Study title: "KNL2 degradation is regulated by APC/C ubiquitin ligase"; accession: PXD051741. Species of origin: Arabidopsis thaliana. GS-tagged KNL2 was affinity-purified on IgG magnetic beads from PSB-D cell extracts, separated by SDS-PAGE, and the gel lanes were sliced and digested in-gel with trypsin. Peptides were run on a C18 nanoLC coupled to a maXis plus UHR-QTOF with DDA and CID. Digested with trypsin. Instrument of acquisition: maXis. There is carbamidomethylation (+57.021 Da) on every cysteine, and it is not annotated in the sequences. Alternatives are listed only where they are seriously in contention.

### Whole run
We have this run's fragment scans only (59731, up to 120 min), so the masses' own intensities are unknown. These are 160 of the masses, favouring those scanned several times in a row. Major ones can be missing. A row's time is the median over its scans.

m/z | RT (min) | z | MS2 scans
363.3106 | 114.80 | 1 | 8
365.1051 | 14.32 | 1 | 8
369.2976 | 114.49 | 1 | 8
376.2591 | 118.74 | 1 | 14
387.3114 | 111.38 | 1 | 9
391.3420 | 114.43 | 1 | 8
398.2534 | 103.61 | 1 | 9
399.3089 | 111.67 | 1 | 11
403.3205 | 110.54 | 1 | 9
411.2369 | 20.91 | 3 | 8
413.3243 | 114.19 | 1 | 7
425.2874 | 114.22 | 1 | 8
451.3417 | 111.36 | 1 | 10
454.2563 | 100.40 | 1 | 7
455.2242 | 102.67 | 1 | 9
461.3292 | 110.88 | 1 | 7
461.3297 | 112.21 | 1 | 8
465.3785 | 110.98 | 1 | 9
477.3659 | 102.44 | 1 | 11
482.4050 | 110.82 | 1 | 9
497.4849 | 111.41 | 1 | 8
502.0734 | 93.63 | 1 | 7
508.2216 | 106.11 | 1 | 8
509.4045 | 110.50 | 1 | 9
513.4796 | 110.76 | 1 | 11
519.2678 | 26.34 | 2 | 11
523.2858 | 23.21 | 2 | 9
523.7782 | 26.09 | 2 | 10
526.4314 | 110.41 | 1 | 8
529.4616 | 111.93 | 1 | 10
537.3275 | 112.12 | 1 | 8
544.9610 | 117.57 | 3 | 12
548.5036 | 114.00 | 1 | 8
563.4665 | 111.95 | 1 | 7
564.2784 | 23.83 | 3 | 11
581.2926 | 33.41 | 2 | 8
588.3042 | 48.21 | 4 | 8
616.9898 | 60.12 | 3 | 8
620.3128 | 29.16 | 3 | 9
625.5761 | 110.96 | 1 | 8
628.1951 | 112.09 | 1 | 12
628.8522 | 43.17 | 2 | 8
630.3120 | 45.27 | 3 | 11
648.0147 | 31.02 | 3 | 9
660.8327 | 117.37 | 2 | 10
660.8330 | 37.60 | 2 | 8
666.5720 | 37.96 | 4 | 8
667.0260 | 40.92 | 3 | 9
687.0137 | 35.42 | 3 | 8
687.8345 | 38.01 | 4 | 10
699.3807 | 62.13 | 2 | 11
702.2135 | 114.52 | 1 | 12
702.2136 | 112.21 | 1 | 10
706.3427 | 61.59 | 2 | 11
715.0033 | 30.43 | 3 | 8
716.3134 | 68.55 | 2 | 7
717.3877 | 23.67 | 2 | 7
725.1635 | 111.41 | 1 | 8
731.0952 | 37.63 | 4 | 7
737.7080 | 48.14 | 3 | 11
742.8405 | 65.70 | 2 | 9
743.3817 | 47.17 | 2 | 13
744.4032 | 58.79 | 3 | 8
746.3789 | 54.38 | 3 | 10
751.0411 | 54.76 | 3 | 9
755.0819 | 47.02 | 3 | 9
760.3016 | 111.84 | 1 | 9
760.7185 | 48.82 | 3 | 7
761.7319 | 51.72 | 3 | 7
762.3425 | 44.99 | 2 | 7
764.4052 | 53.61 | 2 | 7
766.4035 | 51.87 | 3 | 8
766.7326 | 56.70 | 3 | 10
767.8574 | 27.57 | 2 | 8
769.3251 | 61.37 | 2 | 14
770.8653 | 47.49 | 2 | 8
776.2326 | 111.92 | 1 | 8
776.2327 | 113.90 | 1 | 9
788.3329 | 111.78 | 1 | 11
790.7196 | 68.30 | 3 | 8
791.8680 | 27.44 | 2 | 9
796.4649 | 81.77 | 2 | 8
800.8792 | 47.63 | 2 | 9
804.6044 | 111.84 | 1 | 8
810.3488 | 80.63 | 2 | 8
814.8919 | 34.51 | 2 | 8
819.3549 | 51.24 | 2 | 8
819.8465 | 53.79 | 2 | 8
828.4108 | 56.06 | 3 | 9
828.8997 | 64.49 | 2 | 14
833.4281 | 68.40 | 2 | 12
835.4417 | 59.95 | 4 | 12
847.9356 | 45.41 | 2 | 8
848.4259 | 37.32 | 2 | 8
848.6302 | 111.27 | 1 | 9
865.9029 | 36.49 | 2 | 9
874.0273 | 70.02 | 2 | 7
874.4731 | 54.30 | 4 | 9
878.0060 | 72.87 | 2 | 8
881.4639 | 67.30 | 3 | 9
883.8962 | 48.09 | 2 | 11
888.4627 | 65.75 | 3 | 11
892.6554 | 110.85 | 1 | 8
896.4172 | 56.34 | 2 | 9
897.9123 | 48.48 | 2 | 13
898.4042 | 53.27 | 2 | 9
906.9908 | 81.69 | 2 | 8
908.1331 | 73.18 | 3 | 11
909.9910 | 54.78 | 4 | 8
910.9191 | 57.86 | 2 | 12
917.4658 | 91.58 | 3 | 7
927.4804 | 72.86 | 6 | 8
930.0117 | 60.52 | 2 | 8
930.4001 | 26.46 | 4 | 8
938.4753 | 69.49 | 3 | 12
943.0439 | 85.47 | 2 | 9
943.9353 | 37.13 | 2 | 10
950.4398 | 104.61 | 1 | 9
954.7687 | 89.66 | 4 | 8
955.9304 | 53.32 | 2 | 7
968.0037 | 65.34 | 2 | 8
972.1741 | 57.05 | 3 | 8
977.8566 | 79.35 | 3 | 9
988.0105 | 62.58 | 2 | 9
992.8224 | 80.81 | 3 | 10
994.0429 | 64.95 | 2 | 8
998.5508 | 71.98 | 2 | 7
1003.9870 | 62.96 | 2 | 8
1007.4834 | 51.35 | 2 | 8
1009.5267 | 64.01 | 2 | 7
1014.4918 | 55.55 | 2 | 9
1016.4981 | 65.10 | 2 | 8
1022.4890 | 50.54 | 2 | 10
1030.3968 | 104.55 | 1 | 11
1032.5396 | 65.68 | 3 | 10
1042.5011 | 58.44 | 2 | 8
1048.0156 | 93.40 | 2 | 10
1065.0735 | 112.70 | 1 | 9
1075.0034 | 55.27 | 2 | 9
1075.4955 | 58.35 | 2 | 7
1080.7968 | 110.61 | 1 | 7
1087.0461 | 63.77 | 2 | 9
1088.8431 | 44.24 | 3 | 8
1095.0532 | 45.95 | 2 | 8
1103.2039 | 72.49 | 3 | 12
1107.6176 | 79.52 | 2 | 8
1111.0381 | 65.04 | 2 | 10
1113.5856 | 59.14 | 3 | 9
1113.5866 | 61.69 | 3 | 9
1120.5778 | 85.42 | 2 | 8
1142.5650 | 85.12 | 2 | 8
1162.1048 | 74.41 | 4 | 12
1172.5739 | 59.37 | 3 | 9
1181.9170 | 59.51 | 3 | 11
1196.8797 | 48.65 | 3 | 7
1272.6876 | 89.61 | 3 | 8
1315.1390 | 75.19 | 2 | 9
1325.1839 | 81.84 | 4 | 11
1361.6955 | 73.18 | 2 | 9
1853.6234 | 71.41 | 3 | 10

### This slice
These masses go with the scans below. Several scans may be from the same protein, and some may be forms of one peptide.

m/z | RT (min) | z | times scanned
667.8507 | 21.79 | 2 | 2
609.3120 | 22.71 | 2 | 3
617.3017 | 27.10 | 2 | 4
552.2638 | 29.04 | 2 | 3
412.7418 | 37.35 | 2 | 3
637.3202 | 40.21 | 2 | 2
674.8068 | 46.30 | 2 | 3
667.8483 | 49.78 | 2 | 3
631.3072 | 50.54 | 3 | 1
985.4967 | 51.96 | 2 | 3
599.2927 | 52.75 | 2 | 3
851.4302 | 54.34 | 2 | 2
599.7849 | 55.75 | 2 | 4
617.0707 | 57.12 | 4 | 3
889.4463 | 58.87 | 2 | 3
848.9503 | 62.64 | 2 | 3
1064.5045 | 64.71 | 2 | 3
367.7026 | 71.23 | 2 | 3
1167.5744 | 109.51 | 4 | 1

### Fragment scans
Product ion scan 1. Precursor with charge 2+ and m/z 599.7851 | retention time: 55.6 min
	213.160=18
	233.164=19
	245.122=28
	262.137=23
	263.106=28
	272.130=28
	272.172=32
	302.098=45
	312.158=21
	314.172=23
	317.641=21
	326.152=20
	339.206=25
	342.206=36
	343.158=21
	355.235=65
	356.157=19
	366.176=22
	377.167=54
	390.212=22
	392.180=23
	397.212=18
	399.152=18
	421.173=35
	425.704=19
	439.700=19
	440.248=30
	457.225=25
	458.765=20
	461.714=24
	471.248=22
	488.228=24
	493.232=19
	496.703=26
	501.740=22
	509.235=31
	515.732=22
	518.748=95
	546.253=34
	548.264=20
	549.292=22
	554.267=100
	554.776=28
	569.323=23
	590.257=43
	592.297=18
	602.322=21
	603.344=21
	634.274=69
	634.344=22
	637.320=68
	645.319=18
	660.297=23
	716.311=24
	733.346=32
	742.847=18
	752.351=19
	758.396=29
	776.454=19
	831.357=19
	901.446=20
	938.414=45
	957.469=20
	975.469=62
Ranked matches:
  IFGEDFLN(deam)DK (confidence 75%)
Ion assignments:
y2 +DK: 262.14
y3 +N(deam): 377.17
y5 +FL: 637.32
y6 +D: 752.35
y8 +GE: 938.41
a2: 233.16

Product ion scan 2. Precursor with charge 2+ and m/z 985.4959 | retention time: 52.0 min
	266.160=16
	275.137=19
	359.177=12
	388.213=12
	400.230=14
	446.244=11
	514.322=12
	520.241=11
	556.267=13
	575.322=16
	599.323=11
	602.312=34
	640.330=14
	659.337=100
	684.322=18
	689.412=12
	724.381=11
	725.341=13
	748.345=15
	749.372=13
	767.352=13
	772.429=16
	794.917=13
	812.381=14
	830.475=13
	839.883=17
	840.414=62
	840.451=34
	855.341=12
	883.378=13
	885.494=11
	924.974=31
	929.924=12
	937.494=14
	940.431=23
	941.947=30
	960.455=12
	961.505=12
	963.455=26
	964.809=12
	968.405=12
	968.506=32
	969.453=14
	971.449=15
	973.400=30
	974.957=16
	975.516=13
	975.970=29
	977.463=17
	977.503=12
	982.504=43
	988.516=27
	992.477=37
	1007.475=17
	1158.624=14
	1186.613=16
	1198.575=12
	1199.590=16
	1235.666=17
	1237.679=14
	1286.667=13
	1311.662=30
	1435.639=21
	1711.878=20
Ranked matches:
  PLDETQQSWLLGPTEQK (confidence 90%)
Ion assignments:
y5: 602.31
y6 +G: 659.34
y7 +L: 772.43
y8 +L: 885.49
y10 +SW: 1158.62
y11 +Q: 1286.67
b5: 556.27
b6 +Q: 684.32
b7 +Q: 812.38
b10 +SWL: 1198.58
b11 +L: 1311.66

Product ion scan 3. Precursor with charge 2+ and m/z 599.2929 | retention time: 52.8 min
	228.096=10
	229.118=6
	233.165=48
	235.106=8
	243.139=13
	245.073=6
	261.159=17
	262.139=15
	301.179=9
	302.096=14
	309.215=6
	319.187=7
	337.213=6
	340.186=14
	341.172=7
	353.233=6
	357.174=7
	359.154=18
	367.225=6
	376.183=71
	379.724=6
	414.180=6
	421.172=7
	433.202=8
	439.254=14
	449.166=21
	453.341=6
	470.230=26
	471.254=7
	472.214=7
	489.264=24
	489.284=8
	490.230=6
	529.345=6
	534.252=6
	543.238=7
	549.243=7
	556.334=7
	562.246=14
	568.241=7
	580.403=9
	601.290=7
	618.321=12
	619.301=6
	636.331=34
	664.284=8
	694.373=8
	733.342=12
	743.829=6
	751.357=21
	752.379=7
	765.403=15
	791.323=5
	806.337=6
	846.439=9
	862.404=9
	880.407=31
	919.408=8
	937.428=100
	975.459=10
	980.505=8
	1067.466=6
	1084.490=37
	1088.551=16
Ranked matches:
  IFGEDFLNDK (confidence 99%)
Ion assignments:
y2 +DK: 262.14
y3 +N: 376.18
y4 +L: 489.26
y5 +F: 636.33
y6 +D: 751.36
y7 +E: 880.41
y8 +G: 937.43
y9 +F: 1084.49
b2 +IF: 261.16
b5 +GED: 562.25
y3-NH3: 359.15
y4-H2O: 471.25
y5-H2O: 618.32
y5-NH3: 619.30
y6-H2O: 733.34
y7-H2O: 862.40
y9-NH3: 1067.47
b8-NH3: 919.41
a2: 233.17
a5: 534.25
int. GED: 302.10
int. FGED: 449.17
int. DFLN: 490.23

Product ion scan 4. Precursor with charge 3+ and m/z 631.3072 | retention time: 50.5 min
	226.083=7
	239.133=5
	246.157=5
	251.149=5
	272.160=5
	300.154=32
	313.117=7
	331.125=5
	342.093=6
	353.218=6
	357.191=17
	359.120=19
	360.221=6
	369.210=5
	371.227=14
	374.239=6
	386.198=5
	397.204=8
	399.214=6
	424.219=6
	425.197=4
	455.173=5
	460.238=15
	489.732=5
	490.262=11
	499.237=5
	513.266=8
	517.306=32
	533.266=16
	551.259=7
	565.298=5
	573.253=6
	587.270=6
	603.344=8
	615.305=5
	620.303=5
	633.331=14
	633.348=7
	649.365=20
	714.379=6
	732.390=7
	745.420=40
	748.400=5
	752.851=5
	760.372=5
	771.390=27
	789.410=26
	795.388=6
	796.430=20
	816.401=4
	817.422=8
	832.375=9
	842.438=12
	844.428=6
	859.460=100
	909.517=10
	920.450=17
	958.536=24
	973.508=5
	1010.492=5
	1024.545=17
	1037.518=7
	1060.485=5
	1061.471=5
Ranked matches: no peptide assigned

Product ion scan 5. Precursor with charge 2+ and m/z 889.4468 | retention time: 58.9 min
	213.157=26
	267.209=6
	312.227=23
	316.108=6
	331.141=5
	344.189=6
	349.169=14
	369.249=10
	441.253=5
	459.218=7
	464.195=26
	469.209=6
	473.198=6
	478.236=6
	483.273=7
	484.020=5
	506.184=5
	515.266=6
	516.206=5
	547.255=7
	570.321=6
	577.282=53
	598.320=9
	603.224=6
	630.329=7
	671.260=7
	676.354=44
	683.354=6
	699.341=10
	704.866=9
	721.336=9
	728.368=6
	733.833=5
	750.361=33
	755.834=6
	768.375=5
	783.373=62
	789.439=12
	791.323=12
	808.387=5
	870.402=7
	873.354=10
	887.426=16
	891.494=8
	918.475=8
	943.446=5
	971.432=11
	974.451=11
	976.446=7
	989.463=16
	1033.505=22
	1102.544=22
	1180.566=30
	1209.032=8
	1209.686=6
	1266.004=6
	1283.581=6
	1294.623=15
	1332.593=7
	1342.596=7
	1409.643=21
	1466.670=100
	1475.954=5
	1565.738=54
Ranked matches:
  IVVGDNFDEIVLDDSK (confidence 99%)
Ion assignments:
y3 +DSK: 349.17
y4 +D: 464.20
y5 +L: 577.28
y6 +V: 676.35
y7 +I: 789.44
y8 +E: 918.48
y9 +D: 1033.51
y10 +F: 1180.57
y11 +N: 1294.62
y12 +D: 1409.64
y13 +G: 1466.67
y13^2: 733.83
y14 +V: 1565.74
y14^2: 783.37
b2 +IV: 213.16
b3 +V: 312.23
b4 +G: 369.25
b6 +DN: 598.32
b9 +FDE: 989.46
b10 +I: 1102.54
b7-NH3: 728.37
b9-H2O: 971.43
a6: 570.32
int. NFDE: 506.18

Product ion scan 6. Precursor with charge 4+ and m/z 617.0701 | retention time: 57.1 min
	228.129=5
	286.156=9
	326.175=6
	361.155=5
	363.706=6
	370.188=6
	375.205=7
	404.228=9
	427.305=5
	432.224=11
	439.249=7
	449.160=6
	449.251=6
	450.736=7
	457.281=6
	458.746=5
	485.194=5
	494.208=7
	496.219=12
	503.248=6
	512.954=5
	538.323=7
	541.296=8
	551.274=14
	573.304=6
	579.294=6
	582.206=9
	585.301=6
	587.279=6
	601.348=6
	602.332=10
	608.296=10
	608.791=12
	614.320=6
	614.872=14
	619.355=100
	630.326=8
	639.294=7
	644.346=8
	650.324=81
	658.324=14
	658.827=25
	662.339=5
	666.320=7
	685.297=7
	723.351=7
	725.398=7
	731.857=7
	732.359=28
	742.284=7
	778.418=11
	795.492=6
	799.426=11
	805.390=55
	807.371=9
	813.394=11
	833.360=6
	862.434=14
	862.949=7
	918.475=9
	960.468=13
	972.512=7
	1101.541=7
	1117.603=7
Ranked matches:
  VQGFPTLLFFVDGEHKPYTGGR (confidence 90%)
Ion assignments:
y6: 650.32
y7 +K: 778.42
y10 +GEH: 1101.54
y10^2: 551.27
y11^2 +D: 608.79
y12^2 +V: 658.32
y13^2 +F: 731.86
y14^2 +F: 805.39
y16^2 +LL: 918.48
b4: 432.22
b6 +PT: 630.33
y13-NH3^2: 723.35
b7-H2O: 725.40
a4: 404.23
a6: 602.33

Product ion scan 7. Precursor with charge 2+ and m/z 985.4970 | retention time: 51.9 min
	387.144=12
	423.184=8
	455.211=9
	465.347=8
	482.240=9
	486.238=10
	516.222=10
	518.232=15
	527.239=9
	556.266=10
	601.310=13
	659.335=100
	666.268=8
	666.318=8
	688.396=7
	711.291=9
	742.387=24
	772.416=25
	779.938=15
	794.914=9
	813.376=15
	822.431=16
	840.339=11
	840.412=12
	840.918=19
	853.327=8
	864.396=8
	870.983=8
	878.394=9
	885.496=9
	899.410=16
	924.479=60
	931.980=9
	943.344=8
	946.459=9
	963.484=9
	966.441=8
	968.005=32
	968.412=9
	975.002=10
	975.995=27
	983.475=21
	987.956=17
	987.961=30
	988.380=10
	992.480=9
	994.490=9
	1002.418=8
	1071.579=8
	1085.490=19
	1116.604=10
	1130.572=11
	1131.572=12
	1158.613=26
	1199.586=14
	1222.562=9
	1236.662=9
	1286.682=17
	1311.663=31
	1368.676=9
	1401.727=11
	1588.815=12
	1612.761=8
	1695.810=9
Same precursor as scan 2 and at about the same time. Shared peaks include that scan's b5, b11, y6, y7, y8, y10 and y11.
Ranked matches:
  PLDETQQSWLLGPTEQK (confidence 99%)
Ion assignments:
y6: 659.34
y7 +L: 772.42
y8 +L: 885.50
y9 +W: 1071.58
y10 +S: 1158.61
y11 +Q: 1286.68
b4: 455.21
b5 +T: 556.27
b8 +QQS: 899.41
b9 +W: 1085.49
b11 +LL: 1311.66
b12 +G: 1368.68
b15 +PTE: 1695.81
b6-H2O: 666.32

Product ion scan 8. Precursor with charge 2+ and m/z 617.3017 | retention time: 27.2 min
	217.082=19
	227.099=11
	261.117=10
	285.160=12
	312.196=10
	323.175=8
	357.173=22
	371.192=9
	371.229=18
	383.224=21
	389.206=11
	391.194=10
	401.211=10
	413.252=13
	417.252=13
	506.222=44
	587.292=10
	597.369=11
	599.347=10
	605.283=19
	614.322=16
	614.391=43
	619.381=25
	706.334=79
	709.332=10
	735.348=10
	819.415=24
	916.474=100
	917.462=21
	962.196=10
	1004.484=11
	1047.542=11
Ranked matches:
  TSEPITVDTDR (confidence 99%)
Ion assignments:
y3 +TDR: 391.19
y4 +D: 506.22
y5 +V: 605.28
y6 +T: 706.33
y7 +I: 819.42
y8 +P: 916.47
y7-H2O^2: 401.21
int. SE: 217.08

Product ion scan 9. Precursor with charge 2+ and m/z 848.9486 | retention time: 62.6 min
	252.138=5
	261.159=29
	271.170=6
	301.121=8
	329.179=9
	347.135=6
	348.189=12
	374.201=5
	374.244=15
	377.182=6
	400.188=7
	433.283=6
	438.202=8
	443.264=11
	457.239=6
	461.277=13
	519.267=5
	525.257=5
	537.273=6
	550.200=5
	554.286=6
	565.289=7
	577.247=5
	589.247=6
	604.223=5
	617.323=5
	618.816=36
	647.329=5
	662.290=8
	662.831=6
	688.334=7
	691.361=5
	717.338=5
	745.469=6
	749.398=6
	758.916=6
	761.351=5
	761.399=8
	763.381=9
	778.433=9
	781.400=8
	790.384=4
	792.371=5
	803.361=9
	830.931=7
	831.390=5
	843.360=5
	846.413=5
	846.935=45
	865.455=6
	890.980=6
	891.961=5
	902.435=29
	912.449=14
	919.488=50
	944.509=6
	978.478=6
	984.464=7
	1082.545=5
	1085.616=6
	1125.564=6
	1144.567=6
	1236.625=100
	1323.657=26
Ranked matches:
  LFLSPGYPYEEILR (confidence 90%)
Ion assignments:
y7: 919.49
y8 +Y: 1082.55
y10 +PG: 1236.63
y10^2: 618.82
y11 +S: 1323.66
b2 +LF: 261.16
b3 +L: 374.24
b4 +S: 461.28
b4-H2O: 443.26
a4: 433.28
int. FLS: 348.19

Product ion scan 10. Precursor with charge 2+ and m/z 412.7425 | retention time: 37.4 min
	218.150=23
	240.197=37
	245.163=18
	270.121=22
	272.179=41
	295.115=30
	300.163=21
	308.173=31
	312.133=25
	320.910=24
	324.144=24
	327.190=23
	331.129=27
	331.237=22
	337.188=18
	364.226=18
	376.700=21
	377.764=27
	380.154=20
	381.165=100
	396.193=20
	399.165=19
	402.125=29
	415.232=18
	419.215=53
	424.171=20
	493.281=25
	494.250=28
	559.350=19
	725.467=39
Ranked matches:
  HWIGLAK (confidence 90%)
Ion assignments:
y2 +AK: 218.15
y3 +L: 331.24
b2 +HW: 324.14
b4 +IG: 494.25
b3-H2O: 419.22

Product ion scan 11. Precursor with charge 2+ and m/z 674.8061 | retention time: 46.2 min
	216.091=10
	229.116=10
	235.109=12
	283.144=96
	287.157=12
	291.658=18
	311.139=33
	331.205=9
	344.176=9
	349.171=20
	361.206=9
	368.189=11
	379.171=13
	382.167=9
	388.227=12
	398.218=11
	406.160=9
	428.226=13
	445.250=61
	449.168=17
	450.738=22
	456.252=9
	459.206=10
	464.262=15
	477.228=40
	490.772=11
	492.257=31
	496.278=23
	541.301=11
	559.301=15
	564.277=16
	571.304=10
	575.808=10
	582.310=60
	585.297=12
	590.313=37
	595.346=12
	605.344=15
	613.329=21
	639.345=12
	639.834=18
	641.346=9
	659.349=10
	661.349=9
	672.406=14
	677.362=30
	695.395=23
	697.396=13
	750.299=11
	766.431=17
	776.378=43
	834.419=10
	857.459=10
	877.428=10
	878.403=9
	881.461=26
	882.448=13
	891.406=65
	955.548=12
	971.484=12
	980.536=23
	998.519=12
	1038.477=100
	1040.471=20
Ranked matches:
  YFFDGEIQSDK (confidence 99%)
Ion assignments:
y3 +SDK: 349.17
y4 +Q: 477.23
y5 +I: 590.31
y7 +GE: 776.38
y8 +D: 891.41
y9 +F: 1038.48
b2 +YF: 311.14
a2: 283.14
int. FDGE: 449.17

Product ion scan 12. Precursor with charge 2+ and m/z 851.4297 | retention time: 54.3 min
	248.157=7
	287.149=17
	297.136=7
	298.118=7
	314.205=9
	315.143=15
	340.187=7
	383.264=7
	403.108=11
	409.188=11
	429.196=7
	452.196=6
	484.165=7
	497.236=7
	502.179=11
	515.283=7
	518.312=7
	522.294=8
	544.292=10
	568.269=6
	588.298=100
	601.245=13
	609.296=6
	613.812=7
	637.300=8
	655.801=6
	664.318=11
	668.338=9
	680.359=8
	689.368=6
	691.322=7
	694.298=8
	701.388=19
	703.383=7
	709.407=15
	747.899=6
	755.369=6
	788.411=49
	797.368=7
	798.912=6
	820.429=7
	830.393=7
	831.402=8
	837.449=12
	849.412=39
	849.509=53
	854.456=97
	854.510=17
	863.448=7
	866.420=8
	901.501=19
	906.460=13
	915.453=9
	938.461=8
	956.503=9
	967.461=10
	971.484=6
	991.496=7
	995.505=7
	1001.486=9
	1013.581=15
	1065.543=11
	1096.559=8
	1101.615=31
Ranked matches:
  VDGDDVSLLSIPDQTK (confidence 90%)
Ion assignments:
y2 +TK: 248.16
y5 +PDQ: 588.30
y6 +I: 701.39
y7 +S: 788.41
y8 +L: 901.50
y10 +SL: 1101.62
b5: 502.18
b6 +V: 601.25
b10: 1001.49
b5-H2O: 484.17
b11-H2O: 1096.56
int. SLL: 314.21
int. DGDD: 403.11

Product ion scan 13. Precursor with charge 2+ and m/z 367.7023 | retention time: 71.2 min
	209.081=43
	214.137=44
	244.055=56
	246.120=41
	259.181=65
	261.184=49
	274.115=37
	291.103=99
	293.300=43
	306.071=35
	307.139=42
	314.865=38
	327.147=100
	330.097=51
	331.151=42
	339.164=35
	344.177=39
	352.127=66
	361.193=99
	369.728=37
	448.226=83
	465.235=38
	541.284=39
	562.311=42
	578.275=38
Ranked matches:
  TARMGAK (confidence 55%)
Ion assignments:
y5: 562.31

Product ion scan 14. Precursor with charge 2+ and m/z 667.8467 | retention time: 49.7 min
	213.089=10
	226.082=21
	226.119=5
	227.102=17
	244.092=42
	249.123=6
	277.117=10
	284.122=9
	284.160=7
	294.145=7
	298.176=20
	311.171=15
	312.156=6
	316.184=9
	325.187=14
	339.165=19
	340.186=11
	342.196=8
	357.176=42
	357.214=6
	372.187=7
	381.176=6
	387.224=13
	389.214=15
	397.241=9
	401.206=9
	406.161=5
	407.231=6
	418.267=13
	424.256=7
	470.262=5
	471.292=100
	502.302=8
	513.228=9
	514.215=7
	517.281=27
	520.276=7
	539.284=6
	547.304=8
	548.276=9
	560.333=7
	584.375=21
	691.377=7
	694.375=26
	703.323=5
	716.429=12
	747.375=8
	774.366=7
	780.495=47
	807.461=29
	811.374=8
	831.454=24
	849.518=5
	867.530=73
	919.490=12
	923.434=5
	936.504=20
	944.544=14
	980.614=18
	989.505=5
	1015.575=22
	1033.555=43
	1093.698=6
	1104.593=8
Ranked matches:
  ETAPEIFESAIK (confidence 99%)
Ion assignments:
y4: 418.27
y5 +E: 547.30
y6 +F: 694.38
y7 +I: 807.46
y8 +E: 936.50
y9 +P: 1033.56
y9^2: 517.28
y10 +A: 1104.59
b2-H2O: 213.09
b3-H2O: 284.12
b4-H2O: 381.18
int. PEI: 340.19
int. ESAI: 401.21

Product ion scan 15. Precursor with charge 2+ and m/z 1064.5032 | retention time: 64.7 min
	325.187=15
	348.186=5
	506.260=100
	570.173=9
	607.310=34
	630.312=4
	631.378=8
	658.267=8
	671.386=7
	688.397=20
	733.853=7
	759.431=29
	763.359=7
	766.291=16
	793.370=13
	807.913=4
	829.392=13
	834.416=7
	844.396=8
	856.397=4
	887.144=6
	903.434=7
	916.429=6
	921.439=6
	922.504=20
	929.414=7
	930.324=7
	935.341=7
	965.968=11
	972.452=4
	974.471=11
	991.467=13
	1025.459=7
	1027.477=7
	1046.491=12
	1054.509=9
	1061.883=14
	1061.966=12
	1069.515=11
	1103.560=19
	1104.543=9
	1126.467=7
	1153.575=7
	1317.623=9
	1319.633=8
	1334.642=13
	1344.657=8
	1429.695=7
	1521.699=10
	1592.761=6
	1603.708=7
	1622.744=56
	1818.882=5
Ranked matches: not identified

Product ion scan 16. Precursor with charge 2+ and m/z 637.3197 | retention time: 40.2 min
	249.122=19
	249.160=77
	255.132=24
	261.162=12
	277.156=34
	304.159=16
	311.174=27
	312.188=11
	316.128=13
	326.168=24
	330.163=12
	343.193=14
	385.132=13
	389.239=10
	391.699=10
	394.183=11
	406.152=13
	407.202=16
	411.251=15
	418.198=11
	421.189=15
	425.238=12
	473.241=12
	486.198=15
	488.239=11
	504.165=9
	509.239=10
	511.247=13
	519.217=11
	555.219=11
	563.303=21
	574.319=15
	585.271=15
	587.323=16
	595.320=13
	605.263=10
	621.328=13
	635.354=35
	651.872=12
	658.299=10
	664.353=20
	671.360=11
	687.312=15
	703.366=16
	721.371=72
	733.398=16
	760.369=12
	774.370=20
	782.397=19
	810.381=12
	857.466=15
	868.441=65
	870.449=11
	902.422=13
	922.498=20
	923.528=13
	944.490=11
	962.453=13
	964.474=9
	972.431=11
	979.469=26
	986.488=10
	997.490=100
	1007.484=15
Ranked matches:
  YIEFGTSSLEK (confidence 99%)
Ion assignments:
y3 +LEK: 389.24
y5 +SS: 563.30
y6 +T: 664.35
y7 +G: 721.37
y8 +F: 868.44
y9 +E: 997.49
b2 +YI: 277.16
y7-H2O: 703.37
y9-H2O: 979.47
a2: 249.16
int. SLE: 330.16

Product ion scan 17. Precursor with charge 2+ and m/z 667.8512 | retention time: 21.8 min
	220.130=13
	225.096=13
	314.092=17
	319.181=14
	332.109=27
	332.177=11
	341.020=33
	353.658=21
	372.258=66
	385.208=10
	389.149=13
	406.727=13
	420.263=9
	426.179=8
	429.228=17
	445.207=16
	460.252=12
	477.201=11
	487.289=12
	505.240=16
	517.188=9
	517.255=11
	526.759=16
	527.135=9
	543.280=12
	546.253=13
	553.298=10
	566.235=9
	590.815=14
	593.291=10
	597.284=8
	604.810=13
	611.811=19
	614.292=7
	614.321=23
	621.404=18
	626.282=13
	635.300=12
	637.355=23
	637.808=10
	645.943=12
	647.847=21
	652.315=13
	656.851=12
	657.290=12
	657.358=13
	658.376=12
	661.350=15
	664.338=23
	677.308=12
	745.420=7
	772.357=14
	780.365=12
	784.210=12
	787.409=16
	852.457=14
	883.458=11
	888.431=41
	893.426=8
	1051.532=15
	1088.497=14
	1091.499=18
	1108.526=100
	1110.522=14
Ranked matches:
  LIGYTGNEDPKK (confidence 90%)
Ion assignments:
y3 +PKK: 372.26
y4 +D: 487.29
y7 +GNE: 787.41
y8 +T: 888.43
y10 +GY: 1108.53
y9-H2O^2: 517.26
y10-NH3: 1091.50
y10-NH3^2: 546.25

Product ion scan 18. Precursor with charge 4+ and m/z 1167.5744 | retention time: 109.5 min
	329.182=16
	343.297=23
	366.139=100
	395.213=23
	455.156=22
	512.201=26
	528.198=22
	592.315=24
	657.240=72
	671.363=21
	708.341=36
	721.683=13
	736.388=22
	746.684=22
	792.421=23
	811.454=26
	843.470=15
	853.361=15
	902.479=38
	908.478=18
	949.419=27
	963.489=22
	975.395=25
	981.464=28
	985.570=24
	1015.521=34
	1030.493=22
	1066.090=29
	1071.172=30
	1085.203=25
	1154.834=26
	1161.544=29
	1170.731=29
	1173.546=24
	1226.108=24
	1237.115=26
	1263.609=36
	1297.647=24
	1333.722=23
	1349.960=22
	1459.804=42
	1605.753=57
Ranked matches: unknown

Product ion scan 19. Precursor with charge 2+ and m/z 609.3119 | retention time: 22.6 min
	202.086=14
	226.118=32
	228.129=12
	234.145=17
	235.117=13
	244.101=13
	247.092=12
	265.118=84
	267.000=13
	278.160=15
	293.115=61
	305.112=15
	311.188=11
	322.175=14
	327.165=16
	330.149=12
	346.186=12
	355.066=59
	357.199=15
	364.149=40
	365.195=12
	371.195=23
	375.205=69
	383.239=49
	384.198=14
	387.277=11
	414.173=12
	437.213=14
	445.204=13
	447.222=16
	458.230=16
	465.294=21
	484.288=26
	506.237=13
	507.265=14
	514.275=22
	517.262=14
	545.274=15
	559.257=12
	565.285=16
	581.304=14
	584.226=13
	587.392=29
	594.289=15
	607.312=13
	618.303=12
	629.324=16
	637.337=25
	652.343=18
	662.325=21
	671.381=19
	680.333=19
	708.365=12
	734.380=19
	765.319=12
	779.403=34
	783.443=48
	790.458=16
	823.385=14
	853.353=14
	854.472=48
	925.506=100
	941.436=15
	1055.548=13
Ranked matches:
  YEAAGELTHVK (confidence 99%)
Ion assignments:
y3 +HVK: 383.24
y4 +T: 484.29
y7 +GEL: 783.44
y8 +A: 854.47
y9 +A: 925.51
b2 +YE: 293.12
b3 +A: 364.15
a2: 265.12
int. AGEL: 371.20

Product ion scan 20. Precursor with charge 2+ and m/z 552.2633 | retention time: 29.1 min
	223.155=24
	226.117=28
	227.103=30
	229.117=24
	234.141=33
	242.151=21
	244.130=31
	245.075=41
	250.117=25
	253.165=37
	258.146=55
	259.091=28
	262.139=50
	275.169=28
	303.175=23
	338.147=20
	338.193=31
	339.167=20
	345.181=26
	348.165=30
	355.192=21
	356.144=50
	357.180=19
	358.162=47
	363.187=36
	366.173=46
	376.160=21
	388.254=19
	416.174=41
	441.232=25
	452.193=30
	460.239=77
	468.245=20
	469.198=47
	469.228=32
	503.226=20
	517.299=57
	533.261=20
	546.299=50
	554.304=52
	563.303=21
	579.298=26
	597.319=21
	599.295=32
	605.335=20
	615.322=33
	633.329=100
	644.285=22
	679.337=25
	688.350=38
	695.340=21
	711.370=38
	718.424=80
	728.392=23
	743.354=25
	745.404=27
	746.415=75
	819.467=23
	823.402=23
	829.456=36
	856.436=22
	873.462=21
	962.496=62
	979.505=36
Ranked matches:
  MFHLDPESK (confidence 90%)
Ion assignments:
y3 +ESK: 363.19
y4 +P: 460.24
y6 +LD: 688.35
b3 +MFH: 416.17
b5 +LD: 644.29

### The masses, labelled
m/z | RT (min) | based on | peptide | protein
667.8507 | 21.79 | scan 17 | LIGYTGNEDPKK | PDIL1-4
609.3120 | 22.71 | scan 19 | YEAAGELTHVK | KOR
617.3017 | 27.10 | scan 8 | TSEPITVDTDR | PDIL1-4
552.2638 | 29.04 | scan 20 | MFHLDPESK | PDIL1-4
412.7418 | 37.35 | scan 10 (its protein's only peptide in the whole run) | HWIGLAK | ALKBH8 (rests on one peptide)
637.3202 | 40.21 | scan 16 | YIEFGTSSLEK | FRS12 (or a close relative)
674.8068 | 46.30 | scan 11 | YFFDGEIQSDK | PDIL1-4
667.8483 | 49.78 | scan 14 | ETAPEIFESAIK | PDIL1-4
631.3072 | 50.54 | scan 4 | unknown | -
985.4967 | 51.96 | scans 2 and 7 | PLDETQQSWLLGPTEQK | KOR
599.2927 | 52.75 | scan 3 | IFGEDFLNDK | PDIL1-4
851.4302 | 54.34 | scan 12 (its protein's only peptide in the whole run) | VDGDDVSLLSIPDQTK | VLN1 (rests on one peptide)
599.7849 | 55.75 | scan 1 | IFGEDFLN(deam)DK (uncertain) | PDIL1-4, if the peptide is right
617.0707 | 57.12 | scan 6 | VQGFPTLLFFVDGEHKPYTGGR | PDIL1-4
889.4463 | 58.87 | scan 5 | IVVGDNFDEIVLDDSK | PDIL1-4
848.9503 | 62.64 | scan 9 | LFLSPGYPYEEILR | KOR
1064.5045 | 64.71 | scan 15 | unknown | -
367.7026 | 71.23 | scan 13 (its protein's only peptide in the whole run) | TARMGAK (uncertain) | RH39, if the peptide is right (rests on one peptide)
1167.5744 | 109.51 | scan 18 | unknown | -

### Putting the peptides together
- Scans 2, 7, 9 and 19: 3 peptides of Endoglucanase 25 (KOR, Q38890). These scans cover residues 39-55, 191-201 and 391-404 of its 621 residues.
- Scans 3, 5, 6, 8, 11, 14, 17 and 20: 8 peptides of Protein disulfide isomerase-like 1-4 (PDIL1-4, Q9FF55). These scans cover residues 173-194, 269-277, 321-332, 391-413, 416-425, 445-460 and 526-536 of its 597 residues. Scan 1 may belong here too.